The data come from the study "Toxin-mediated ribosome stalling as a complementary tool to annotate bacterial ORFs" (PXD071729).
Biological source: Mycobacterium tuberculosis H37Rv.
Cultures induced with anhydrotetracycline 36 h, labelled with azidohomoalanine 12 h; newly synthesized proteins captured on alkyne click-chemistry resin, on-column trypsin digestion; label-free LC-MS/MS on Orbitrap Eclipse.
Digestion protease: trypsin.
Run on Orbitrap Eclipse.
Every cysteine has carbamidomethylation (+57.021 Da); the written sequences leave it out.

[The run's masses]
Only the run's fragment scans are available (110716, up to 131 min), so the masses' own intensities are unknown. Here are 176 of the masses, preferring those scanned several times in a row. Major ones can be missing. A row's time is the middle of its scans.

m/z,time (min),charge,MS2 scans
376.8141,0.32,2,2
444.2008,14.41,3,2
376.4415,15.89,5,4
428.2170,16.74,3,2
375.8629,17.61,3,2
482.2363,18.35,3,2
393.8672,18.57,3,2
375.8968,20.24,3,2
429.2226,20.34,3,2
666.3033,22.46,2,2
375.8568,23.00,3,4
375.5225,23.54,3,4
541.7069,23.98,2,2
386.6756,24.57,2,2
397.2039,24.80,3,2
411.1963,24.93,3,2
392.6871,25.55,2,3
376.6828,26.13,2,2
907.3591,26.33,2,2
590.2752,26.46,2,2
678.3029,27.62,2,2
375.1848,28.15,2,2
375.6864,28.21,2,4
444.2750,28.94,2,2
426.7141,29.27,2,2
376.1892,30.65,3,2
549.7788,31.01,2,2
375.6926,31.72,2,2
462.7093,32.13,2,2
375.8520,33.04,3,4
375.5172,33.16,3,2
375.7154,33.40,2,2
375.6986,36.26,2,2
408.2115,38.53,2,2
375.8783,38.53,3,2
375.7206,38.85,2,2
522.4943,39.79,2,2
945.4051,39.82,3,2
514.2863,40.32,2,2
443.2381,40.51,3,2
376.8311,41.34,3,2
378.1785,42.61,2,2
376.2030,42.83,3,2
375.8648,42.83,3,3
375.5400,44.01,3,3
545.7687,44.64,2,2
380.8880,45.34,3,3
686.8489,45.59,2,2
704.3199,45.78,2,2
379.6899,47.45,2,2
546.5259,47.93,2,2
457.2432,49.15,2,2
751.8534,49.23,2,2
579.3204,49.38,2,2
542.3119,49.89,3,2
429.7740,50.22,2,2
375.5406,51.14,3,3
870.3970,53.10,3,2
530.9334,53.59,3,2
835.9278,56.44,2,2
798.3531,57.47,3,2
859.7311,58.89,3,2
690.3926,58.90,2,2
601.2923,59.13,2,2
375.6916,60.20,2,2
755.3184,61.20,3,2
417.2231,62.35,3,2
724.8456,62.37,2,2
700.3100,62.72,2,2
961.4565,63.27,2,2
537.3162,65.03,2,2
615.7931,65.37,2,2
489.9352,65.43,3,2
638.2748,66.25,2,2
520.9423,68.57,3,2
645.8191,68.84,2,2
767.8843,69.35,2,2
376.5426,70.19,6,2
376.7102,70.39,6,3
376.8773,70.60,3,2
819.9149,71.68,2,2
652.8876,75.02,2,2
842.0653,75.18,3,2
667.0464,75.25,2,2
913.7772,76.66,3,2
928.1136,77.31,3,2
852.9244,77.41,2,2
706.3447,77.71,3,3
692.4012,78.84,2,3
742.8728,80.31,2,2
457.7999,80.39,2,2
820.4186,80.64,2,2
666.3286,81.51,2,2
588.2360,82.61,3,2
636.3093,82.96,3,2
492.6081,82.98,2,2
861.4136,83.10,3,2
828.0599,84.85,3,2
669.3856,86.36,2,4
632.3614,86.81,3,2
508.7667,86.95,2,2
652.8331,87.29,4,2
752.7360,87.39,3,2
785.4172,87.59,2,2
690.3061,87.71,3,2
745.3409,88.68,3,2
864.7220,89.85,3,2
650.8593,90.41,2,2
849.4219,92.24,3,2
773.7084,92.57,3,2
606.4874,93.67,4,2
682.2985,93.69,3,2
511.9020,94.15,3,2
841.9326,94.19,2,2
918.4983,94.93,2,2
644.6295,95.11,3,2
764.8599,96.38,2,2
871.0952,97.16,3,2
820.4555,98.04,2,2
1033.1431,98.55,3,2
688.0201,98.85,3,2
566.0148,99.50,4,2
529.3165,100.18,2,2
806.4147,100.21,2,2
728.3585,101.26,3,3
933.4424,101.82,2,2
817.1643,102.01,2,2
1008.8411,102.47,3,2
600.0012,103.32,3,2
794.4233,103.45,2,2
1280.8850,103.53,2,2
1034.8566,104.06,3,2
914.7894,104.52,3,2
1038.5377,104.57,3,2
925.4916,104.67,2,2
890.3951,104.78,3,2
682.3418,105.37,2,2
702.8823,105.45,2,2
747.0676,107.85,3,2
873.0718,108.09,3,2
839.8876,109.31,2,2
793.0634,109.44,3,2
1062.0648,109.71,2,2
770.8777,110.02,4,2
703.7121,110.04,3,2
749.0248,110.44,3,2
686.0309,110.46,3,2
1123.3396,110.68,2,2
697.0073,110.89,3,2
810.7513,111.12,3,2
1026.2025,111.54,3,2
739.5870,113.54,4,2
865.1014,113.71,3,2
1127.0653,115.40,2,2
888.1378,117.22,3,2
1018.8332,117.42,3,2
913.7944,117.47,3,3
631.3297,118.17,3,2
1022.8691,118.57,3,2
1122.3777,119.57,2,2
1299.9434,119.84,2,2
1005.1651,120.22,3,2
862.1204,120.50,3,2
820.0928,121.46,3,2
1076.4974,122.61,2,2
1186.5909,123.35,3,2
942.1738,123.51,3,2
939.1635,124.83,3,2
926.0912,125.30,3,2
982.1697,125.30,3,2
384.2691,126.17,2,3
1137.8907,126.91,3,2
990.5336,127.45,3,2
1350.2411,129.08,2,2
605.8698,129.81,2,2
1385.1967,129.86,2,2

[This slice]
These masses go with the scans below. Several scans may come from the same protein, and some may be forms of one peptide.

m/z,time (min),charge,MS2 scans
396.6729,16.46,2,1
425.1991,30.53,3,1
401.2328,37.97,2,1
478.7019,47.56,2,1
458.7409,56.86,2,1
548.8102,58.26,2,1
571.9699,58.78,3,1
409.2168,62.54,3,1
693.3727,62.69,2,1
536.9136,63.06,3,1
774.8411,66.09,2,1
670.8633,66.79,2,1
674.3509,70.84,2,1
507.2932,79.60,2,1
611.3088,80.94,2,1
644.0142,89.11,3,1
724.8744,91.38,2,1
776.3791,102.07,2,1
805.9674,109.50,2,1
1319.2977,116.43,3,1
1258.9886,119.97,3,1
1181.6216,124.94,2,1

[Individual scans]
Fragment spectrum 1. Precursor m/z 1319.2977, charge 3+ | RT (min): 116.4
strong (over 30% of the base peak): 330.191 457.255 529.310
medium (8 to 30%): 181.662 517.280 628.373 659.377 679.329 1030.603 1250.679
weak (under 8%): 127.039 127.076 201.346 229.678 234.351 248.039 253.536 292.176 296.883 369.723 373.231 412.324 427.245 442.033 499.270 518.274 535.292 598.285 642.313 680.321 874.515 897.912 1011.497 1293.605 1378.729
Ions assigned: 529.31 [y5]; 628.37 [y6]; 874.52 [y8]; 1030.60 [y10]; 1250.68 [y12]; 1378.73 [y13]; 642.31 [b7]
Putative IDs:
* AELAAEGMEESQIEDLIDDPEQYQGYGVFVVPVSAR as its M+1 isotope - 60%
From: site-specific DNA-methyltransferase (adenine-specific) (hsdM, O33298), if the peptide is right

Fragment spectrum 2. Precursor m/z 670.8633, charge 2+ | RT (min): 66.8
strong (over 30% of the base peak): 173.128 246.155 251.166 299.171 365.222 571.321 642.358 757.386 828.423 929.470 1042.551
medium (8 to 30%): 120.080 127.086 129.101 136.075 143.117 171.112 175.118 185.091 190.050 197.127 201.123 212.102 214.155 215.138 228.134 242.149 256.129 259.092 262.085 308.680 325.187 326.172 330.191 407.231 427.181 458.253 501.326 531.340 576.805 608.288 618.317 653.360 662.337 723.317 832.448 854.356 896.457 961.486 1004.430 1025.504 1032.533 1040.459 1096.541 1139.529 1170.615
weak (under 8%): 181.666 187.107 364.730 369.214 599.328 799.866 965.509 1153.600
Ions assigned: 175.12 [y1]; 246.16 [y2]; 571.32 [y5]; 642.36 [y6]; 757.39 [y7]; 828.42 [y8]; 929.47 [y9]; 1042.55 [y10]; 1170.62 [y11]; 171.11 [b2]; 299.17 [b3]; 576.81 [y11-H2O²⁺]; 143.12 [a2]; 197.13 [int. LT-H2O]; 214.16 [int. QL-CO]; 215.14 [int. LT]; 228.13 [int. VQ]; 242.15 [int. QL]; 326.17 [int. PLD]
Putative IDs:
* AVQLTADAPLDAR - 99%
From: Putative isochorismate synthase MenF (menF, P9WFW9)

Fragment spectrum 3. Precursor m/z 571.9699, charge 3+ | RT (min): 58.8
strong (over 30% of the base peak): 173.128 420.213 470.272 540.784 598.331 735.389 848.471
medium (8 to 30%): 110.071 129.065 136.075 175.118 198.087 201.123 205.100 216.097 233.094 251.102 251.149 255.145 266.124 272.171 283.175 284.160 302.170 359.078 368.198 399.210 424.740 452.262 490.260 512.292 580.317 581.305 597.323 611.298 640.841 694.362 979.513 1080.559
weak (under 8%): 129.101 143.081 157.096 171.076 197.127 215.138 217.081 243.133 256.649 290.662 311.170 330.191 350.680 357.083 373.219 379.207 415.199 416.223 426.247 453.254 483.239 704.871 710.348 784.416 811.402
Ions assigned: none
Putative IDs: unassigned

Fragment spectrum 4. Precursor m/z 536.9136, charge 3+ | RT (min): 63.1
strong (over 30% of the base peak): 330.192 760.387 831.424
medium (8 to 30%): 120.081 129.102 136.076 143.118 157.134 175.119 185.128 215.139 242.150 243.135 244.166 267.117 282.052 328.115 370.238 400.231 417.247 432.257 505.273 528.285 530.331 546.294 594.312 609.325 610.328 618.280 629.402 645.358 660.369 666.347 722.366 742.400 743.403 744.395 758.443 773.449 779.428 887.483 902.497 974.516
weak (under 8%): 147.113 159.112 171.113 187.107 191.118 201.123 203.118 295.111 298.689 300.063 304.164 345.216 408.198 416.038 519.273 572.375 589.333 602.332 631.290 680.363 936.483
Ions assigned: 175.12 [y1]; 400.23 [y3]; 594.31 [y5]; 722.37 [y6]; 618.28 [y10²⁺]; 243.14 [b2]; 215.14 [a2]
Putative IDs:
* IEMPDDWQGHPQR - 90%
From: NADH-quinone oxidoreductase subunit C (nuoC, P9WJH3)
Probably mixed in: AGIADVEIER, 2+, precursor 536.79. Ions: 242.15 [b3]; 417.25 [y3]; 645.36 [y5]; 760.39 [y6]; 831.42 [y7]

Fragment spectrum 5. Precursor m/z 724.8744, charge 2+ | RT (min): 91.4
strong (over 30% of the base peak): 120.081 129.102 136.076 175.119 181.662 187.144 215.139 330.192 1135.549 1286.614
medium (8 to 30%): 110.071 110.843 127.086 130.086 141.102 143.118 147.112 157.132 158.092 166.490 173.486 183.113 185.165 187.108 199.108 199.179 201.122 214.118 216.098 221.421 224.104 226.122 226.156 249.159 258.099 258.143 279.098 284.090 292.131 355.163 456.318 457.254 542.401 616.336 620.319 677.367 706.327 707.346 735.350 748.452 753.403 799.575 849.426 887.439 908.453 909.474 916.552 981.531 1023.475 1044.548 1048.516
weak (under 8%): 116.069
Ions assigned: 175.12 [y1]; 620.32 [y6]; 735.35 [y7]; 1048.52 [y10]; 1135.55 [y11]; 215.14 [b2]; 158.09 [y1-NH3]; 187.14 [a2]; 258.14 [int. VSA]
Putative IDs:
* TLVSAELDGSLGMR - 90%
From: Sensor histidine kinase PdtaS (pdtaS, P9WGL5)

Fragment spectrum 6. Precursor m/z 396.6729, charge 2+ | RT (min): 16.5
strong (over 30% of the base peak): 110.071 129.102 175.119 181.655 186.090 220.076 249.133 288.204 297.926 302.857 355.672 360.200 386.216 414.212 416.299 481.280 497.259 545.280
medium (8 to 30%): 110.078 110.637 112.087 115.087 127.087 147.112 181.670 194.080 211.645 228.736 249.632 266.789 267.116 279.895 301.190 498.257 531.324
Ions assigned: 147.11 [y1]; 301.19 [y3]; 545.28 [y5]; 129.10 [y1-H2O]; 481.28 [y5-CH4SO]; 220.08 [a2]
Putative IDs:
* CSPM(ox)GPK - 90%
From: Protein Rv3753c (Rv3753c, O69720)

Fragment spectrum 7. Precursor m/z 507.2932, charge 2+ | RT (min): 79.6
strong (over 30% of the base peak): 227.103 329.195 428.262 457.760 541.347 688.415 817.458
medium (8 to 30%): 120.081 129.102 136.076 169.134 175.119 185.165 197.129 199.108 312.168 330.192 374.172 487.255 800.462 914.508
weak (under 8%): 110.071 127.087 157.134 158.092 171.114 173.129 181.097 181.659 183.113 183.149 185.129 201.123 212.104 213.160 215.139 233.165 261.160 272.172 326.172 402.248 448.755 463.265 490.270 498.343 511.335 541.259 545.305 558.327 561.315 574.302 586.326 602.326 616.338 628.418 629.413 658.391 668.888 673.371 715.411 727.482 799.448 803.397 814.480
Ions assigned: 175.12 [y1]; 329.20 [y3]; 428.26 [y4]; 541.35 [y5]; 688.42 [y6]; 817.46 [y7]; 914.51 [y8]; 457.76 [y8²⁺]; 197.13 [b2]; 326.17 [b3]; 586.33 [b5]; 158.09 [y1-NH3]; 312.17 [y3-NH3]; 799.45 [y7-H2O]; 448.76 [y8-H2O²⁺]; 169.13 [a2]; 558.33 [a5]; 185.17 [int. LV-CO]; 199.11 [int. PE-CO]; 213.16 [int. LV]; 227.10 [int. PE]; 233.17 [int. FL-CO]; 261.16 [int. FL]; 374.17 [int. PEF]; 487.26 [int. PEFL]; 120.08 [imm. F]
Putative IDs:
* VPEFLVPGR - 99%
From: Probable dipeptidase PepE (pepE, P9WHS7)

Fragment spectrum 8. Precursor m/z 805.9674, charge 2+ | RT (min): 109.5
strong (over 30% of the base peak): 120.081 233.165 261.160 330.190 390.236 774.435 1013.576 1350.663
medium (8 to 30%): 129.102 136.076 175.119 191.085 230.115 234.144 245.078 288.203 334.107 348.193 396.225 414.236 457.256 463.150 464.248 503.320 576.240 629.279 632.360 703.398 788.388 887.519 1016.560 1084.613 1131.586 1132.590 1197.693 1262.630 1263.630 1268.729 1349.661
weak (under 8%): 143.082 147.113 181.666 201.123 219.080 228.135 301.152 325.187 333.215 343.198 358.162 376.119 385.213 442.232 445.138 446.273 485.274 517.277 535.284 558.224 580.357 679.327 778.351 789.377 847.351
Ions assigned: 175.12 [y1]; 288.20 [y2]; 1013.58 [y9]; 1084.61 [y10]; 1197.69 [y11]; 1268.73 [y12]; 230.12 [b3]; 343.20 [b4]; 414.24 [b5]; 385.21 [y3-H2O]; 325.19 [b4-H2O]; 396.23 [b5-H2O]; 580.36 [b7-H2O]; 120.08 [imm. F]
Putative IDs:
* SAAIAIAPGPFVIDIR - 90%
From: Anti-sigma factor antagonist (Rv1904, O07728)

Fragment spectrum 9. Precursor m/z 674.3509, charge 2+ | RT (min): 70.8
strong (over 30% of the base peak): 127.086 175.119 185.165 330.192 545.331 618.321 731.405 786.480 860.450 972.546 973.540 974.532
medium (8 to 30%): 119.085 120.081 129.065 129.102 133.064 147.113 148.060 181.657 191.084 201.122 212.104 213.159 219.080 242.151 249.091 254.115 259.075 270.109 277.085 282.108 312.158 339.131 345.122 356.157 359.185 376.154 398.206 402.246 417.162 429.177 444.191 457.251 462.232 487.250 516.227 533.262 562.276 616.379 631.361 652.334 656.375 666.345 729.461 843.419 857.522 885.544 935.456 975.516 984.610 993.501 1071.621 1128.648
Ions assigned: 175.12 [y1]; 729.46 [y7]; 786.48 [y8]; 857.52 [y9]; 972.55 [y10]; 1071.62 [y11]; 277.09 [b2]; 376.15 [b3]; 259.08 [b2-H2O]; 249.09 [a2]
Putative IDs:
* M(ox)EVDAGGATVLLR - 99%
From: Sensor histidine kinase PdtaS (pdtaS, P9WGL5)

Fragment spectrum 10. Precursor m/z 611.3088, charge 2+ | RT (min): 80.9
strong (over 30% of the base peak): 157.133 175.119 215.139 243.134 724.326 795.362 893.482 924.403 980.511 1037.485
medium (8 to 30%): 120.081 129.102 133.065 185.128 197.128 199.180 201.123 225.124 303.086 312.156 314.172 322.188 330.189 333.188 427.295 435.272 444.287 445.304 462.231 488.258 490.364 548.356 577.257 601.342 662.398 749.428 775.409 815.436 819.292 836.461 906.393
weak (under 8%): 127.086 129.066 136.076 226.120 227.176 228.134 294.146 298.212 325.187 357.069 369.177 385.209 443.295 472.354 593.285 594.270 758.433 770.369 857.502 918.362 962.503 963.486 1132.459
Ions assigned: 175.12 [y1]; 333.19 [y3]; 462.23 [y4]; 577.26 [y5]; 724.33 [y6]; 795.36 [y7]; 924.40 [y8]; 1037.49 [y9]; 185.13 [b2]; 298.21 [b3]; 906.39 [y8-H2O]; 157.13 [a2]; 314.17 [int. LEA]; 120.08 [imm. F]
Putative IDs:
* ALLEAFDESAR - 99%
From: site-specific DNA-methyltransferase (adenine-specific) (hsdM, O33298)
Probably mixed in: ELSGSSNLLFR, 2+, precursor 611.82. Ions: 243.13 [b2]; 322.19 [y2]; 435.27 [y3]; 548.36 [y4]; 662.40 [y5]; 749.43 [y6]; 836.46 [y7]; 893.48 [y8]; 980.51 [y9]

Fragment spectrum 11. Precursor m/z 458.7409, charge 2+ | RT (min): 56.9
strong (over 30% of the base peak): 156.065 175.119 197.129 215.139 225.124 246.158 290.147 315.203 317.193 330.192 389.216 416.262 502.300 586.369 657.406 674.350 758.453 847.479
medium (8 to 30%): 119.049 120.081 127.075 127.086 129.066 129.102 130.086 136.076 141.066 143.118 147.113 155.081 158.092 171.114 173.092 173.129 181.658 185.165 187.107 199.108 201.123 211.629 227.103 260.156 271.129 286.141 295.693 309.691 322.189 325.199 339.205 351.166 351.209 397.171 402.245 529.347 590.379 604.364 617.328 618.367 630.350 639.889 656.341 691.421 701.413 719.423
Ions assigned: 175.12 [y1]; 290.15 [y2]; 389.22 [y3]; 502.30 [y4]; 617.33 [y5]; 674.35 [y6]; 158.09 [y1-NH3]; 656.34 [y6-H2O]; 225.12 [b2-H2O]; 397.17 [b4-H2O]; 215.14 [a2]; 286.14 [int. LGD]
Putative IDs:
* ELGDLVDR - 99%
From: site-specific DNA-methyltransferase (adenine-specific) (hsdM, O33298)

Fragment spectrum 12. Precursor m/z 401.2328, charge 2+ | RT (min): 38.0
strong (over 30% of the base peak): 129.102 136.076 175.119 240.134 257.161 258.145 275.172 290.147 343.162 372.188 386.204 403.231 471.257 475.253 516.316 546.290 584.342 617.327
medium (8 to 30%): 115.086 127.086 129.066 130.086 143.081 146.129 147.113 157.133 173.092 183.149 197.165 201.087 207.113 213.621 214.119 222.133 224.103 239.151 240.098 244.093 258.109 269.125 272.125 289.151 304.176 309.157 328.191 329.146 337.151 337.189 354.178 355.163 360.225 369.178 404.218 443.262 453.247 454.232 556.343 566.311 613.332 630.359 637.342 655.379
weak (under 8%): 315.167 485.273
Ions assigned: 175.12 [y1]; 290.15 [y2]; 403.23 [y3]; 337.19 [y7²⁺]; 257.16 [b3]; 386.20 [y3-NH3]; 239.15 [b3-H2O]; 240.13 [b3-NH3]
Putative IDs:
* KAGAAIDR - 99%
From: Probable dipeptidase PepE (pepE, P9WHS7)
Probably mixed in: KQDVLAAAEQK, 3+, precursor 400.89. Ions: 147.11 [y1]; 275.17 [y2]; 372.19 [b3]; 471.26 [b4]; 475.25 [y4]; 546.29 [y5]; 584.34 [b5]; 617.33 [y6]; 655.38 [b6]

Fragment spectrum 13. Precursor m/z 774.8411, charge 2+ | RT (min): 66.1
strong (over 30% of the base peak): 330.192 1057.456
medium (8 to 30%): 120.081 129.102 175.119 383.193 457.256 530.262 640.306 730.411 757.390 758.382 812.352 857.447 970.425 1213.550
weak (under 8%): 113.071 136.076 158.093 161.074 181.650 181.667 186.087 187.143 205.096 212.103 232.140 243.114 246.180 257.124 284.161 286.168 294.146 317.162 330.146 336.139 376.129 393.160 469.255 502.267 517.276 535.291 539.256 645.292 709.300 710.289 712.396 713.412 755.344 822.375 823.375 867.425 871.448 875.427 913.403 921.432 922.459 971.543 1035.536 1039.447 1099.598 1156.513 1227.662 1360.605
Ions assigned: 175.12 [y1]; 232.14 [y2]; 539.26 [y5]; 640.31 [y6]; 755.34 [y7]; 812.35 [y8]; 913.40 [y9]; 970.43 [y10]; 1057.46 [y11]; 1156.51 [y12]; 1213.55 [y13]; 1360.61 [y14]; 336.14 [b3]; 393.16 [b4]; 158.09 [y1-NH3]; 1039.45 [y11-H2O]; 161.07 [a2]; 120.08 [imm. F]; 136.08 [imm. Y]
Putative IDs:
* GMFGVSGTGDTSGYGR - 99%
From: NADH-quinone oxidoreductase subunit C (nuoC, P9WJH3)

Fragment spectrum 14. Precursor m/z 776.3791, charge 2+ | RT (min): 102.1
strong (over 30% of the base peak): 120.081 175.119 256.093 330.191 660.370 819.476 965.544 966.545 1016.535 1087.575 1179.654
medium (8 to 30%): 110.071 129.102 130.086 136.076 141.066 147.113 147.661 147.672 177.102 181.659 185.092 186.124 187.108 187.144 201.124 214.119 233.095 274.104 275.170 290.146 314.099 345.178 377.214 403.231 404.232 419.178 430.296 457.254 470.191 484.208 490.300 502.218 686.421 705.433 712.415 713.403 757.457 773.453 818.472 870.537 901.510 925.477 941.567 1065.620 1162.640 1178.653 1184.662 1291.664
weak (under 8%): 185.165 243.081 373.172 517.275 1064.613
Ions assigned: 175.12 [y1]; 290.15 [y2]; 403.23 [y3]; 660.37 [y6]; 773.45 [y7]; 901.51 [y8]; 1016.54 [y9]; 1087.58 [y10]; 1291.66 [y12]; 243.08 [b2-H2O]; 233.10 [a2]; 120.08 [imm. F]
Putative IDs:
* EMGFADQLSAVIDR - 99%
From: Protein Rv3753c (Rv3753c, O69720)
Probably mixed in: DDTVAVIGCGGVGDAAIAGAALVGAK, 3+, precursor 776.73. Ions: 147.11 [y1]; 275.17 [y3]; 502.22 [b5]; 686.42 [y8]; 757.46 [y9]; 870.54 [y10]; 1184.66 [y14]

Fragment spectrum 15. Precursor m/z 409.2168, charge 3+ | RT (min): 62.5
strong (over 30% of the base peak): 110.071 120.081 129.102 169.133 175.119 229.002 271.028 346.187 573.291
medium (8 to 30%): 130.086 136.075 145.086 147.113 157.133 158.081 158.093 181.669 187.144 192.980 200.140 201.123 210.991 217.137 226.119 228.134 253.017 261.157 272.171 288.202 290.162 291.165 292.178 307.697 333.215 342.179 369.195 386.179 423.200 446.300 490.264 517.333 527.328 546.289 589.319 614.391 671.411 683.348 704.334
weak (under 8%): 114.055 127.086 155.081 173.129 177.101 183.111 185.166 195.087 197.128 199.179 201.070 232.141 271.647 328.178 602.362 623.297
Ions assigned: 147.11 [y1]; 261.16 [y2]; 546.29 [y5]; 683.35 [y6]; 342.18 [y6²⁺]; 369.20 [b7²⁺]; 129.10 [y1-H2O]; 130.09 [y1-NH3]; 110.07 [imm. H]
Putative IDs:
* MNLAIHGIDNK - 90%
From: site-specific DNA-methyltransferase (adenine-specific) (hsdM, O33298)

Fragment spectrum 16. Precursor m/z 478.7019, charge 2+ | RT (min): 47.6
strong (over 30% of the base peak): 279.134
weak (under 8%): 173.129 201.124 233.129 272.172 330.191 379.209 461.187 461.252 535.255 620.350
Ions assigned: 535.26 [y5]; 201.12 [y2-NH3]
Putative IDs:
* NCFADMAK - 60%
From: Phosphate-specific transport system accessory protein PhoU homolog 1 (phoU1, P9WI97), if the peptide is right

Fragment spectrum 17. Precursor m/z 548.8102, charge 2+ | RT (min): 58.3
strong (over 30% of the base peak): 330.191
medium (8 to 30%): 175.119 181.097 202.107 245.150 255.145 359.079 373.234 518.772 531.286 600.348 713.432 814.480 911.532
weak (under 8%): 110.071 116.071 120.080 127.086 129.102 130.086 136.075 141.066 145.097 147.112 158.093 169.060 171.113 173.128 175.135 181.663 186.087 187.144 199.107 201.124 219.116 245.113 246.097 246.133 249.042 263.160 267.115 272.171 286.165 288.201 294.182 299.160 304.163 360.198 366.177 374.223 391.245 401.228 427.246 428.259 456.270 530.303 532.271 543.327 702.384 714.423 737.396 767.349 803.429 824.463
Ions assigned: 175.12 [y1]; 272.17 [y2]; 543.33 [y5]; 600.35 [y6]; 713.43 [y7]; 814.48 [y8]; 911.53 [y9]; 456.27 [y9²⁺]; 186.09 [b2]; 263.16 [y5-H2O²⁺]; 169.06 [b2-NH3]; 366.18 [b4-H2O]; 158.09 [a2]; 255.15 [a3]
Putative IDs:
* ANPTLGGTLPR - 99%
From: site-specific DNA-methyltransferase (adenine-specific) (hsdM, O33298)

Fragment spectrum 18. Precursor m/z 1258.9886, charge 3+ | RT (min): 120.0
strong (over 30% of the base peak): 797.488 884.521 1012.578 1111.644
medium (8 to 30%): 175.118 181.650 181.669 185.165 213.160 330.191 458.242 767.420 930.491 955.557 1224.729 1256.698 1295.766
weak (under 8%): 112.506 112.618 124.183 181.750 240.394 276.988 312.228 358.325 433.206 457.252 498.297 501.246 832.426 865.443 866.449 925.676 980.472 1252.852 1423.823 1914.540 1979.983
Ions assigned: 175.12 [y1]; 797.49 [y7]; 884.52 [y8]; 955.56 [y9]; 1012.58 [y10]; 1111.64 [y11]; 1224.73 [y12]; 1295.77 [y13]; 1423.82 [y15]; 213.16 [b2]; 312.23 [b3]; 498.30 [b5]; 930.49 [b9]; 185.17 [a2]; 433.21 [int. PTAY]
Putative IDs:
* LVVADPTAYGYLVDLTSAGNDDTGAALVGASPELLVAR - 90%
From: Putative isochorismate synthase MenF (menF, P9WFW9)

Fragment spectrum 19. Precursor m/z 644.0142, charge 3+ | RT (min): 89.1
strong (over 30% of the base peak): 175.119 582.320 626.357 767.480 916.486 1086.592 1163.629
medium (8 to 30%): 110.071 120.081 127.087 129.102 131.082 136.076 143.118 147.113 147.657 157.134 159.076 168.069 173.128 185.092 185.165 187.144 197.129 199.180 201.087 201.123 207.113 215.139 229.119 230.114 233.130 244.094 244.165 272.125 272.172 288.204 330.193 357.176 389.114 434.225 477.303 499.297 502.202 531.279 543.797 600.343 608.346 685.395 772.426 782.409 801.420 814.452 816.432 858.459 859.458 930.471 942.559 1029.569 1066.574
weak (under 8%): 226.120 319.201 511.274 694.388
Ions assigned: 175.12 [y1]; 272.17 [y2]; 685.40 [y6]; 772.43 [y7]; 859.46 [y8]; 916.49 [y9]; 1029.57 [y10]; 1086.59 [y11]; 543.80 [y11²⁺]; 600.34 [y12²⁺]; 159.08 [b2]; 230.11 [b3]; 131.08 [a2]; 272.13 [int. AAE]
Putative IDs:
* SAAEALSTIGLGSSDVAKPR - 99%
From: Uncharacterized protein Rv1486c (Rv1486c, P9WLX3)

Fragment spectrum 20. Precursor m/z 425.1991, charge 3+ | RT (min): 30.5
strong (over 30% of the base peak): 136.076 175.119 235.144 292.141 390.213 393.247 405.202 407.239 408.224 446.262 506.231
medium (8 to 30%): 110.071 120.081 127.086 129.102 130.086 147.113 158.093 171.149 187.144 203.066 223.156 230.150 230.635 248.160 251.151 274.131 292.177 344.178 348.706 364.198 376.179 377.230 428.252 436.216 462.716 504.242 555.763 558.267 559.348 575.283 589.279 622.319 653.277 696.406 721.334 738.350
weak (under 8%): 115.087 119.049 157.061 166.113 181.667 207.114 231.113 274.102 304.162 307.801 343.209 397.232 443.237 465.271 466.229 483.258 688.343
Ions assigned: 175.12 [y1]; 166.11 [y2²⁺]; 230.64 [y3²⁺]; 575.28 [y4]; 738.35 [y5]; 405.20 [y6²⁺]; 462.72 [y7²⁺]; 506.23 [y8²⁺]; 555.76 [y9²⁺]; 158.09 [y1-NH3]; 443.24 [y3-NH3]; 558.27 [y4-NH3]; 721.33 [y5-NH3]; 235.14 [a2]; 274.10 [int. SDA]; 136.08 [imm. Y]
Putative IDs:
* YVSDAYDERR - 99%
From: site-specific DNA-methyltransferase (adenine-specific) (hsdM, O33298)
Probably mixed in: GPHIPTTK, 2+, precursor 425.74. Ions: 147.11 [y1]; 248.16 [y2]; 292.14 [b3]; 446.26 [y4]; 559.35 [y5]; 696.41 [y6]

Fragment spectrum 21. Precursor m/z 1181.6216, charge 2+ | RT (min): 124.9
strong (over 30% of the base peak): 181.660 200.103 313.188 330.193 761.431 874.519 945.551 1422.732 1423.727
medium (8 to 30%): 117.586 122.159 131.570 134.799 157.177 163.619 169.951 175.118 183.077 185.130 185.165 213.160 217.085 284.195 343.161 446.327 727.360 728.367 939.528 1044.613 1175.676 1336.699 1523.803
Ions assigned: 175.12 [y1]; 761.43 [y6]; 874.52 [y7]; 945.55 [y8]; 1044.61 [y9]; 1175.68 [y10]; 1422.73 [y12]; 200.10 [b2]; 313.19 [b3]; 727.36 [b7]; 939.53 [b9]; 183.08 [b2-NH3]; 185.13 [int. AL]; 185.17 [int. IV-CO]; 213.16 [int. IV]; 284.20 [int. VAL]; 728.37 [b7+i]; 1423.73 [y12+i]
Putative IDs:
* AQIVEADLVSCMVALPTQLFR as its M+1 isotope - 99%
From: site-specific DNA-methyltransferase (adenine-specific) (hsdM, O33298)

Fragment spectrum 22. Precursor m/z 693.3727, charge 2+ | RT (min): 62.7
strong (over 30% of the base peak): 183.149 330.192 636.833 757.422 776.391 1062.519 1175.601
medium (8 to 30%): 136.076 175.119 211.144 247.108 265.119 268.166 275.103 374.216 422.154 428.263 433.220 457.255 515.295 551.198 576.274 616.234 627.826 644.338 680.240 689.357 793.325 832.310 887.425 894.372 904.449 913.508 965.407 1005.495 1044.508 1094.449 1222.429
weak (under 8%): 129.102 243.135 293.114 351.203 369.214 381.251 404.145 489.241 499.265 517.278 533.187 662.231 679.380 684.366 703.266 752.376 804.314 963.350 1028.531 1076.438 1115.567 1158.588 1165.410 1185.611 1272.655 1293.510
Ions assigned: 175.12 [y1]; 374.22 [y3]; 489.24 [y4]; 576.27 [y5]; 689.36 [y6]; 776.39 [y7]; 904.45 [y8]; 1005.50 [y9]; 1062.52 [y10]; 1175.60 [y11]; 1272.66 [y12]; 636.83 [y12²⁺]; 211.14 [b2]; 381.25 [b4]; 887.43 [y8-NH3]; 1044.51 [y10-H2O]; 627.83 [y12-H2O²⁺]; 679.38 [b7-H2O]; 183.15 [a2]; 684.37 [precursor-H2O²⁺]; 268.17 [int. PIG]; 369.21 [int. PIGT]
Putative IDs:
* LPIGTQSLSDAQR - 99%
From: Uncharacterized protein Rv1486c (Rv1486c, P9WLX3) (or a close relative)
Probably mixed in: RGGDDDSEMSDGVLESGPVR, 3+, precursor 693.31. Ions: 428.26 [y4]; 515.30 [y5]; 616.23 [b6]; 644.34 [y6]; 703.27 [b7]; 757.42 [y7]; 832.31 [b8]; 913.51 [y9]; 963.35 [b9]; 1028.53 [y10]; 1115.57 [y11]; 1165.41 [b11]; 1222.43 [b12]

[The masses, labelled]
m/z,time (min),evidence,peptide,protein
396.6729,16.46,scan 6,CSPM(ox)GPK,Rv3753c
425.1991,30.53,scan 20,YVSDAYDERR,hsdM
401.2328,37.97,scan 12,KAGAAIDR,pepE
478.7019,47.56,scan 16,NCFADMAK (uncertain),"phoU1, if the peptide is right"
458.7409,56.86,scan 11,ELGDLVDR,hsdM
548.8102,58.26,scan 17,ANPTLGGTLPR,hsdM
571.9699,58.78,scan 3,unknown,-
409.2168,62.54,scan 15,MNLAIHGIDNK,hsdM
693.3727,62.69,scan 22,LPIGTQSLSDAQR,Rv1486c (or a close relative)
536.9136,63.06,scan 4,IEMPDDWQGHPQR,nuoC
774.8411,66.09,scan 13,GMFGVSGTGDTSGYGR,nuoC
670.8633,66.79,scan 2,AVQLTADAPLDAR,menF
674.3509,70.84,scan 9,M(ox)EVDAGGATVLLR,pdtaS
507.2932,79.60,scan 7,VPEFLVPGR,pepE
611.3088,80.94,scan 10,ALLEAFDESAR,hsdM
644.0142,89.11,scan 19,SAAEALSTIGLGSSDVAKPR,Rv1486c
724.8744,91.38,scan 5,TLVSAELDGSLGMR,pdtaS
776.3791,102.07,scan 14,EMGFADQLSAVIDR,Rv3753c
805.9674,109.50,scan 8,SAAIAIAPGPFVIDIR,Anti-sigma factor antagonist (O07728)
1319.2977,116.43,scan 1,AELAAEGMEESQIEDLIDDPEQYQGYGVFVVPVSAR as its M+1 isotope (uncertain),"hsdM, if the peptide is right"
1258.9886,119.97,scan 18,LVVADPTAYGYLVDLTSAGNDDTGAALVGASPELLVAR,menF
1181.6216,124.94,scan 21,AQIVEADLVSCMVALPTQLFR as its M+1 isotope,hsdM

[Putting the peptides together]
- Scans 2 and 18: 2 peptides of Putative isochorismate synthase MenF (menF, P9WFW9). These scans cover residues 125-137 and 143-180 of its 372 residues.
- Scans 4 and 13: 2 peptides of NADH-quinone oxidoreductase subunit C (nuoC, P9WJH3). These scans cover residues 26-41 and 197-209 of its 236 residues.
- Scans 5 and 9: 2 peptides of Sensor histidine kinase PdtaS (pdtaS, P9WGL5). These scans cover residues 249-261 and 465-478 of its 501 residues.
- Scans 6 and 14: 2 peptides of Protein Rv3753c (Rv3753c, O69720). These scans cover residues 32-38 and 157-170 of its 173 residues.
- Scans 7 and 12: 2 peptides of Probable dipeptidase PepE (pepE, P9WHS7). These scans cover residues 157-164 and 169-177 of its 375 residues.
- Scans 10, 11, 15, 17, 20 and 21: 6 peptides of site-specific DNA-methyltransferase (adenine-specific) (hsdM, O33298). These scans cover residues 50-59, 135-145, 269-279, 371-391, 427-434 and 517-527 of its 540 residues. Scan 1 may belong here too.
- Scans 19 and 22: 2 peptides of Uncharacterized protein Rv1486c (Rv1486c, P9WLX3). These scans cover residues 181-200 and 246-258 of its 288 residues. 1 of the peptides could also come from a close relative.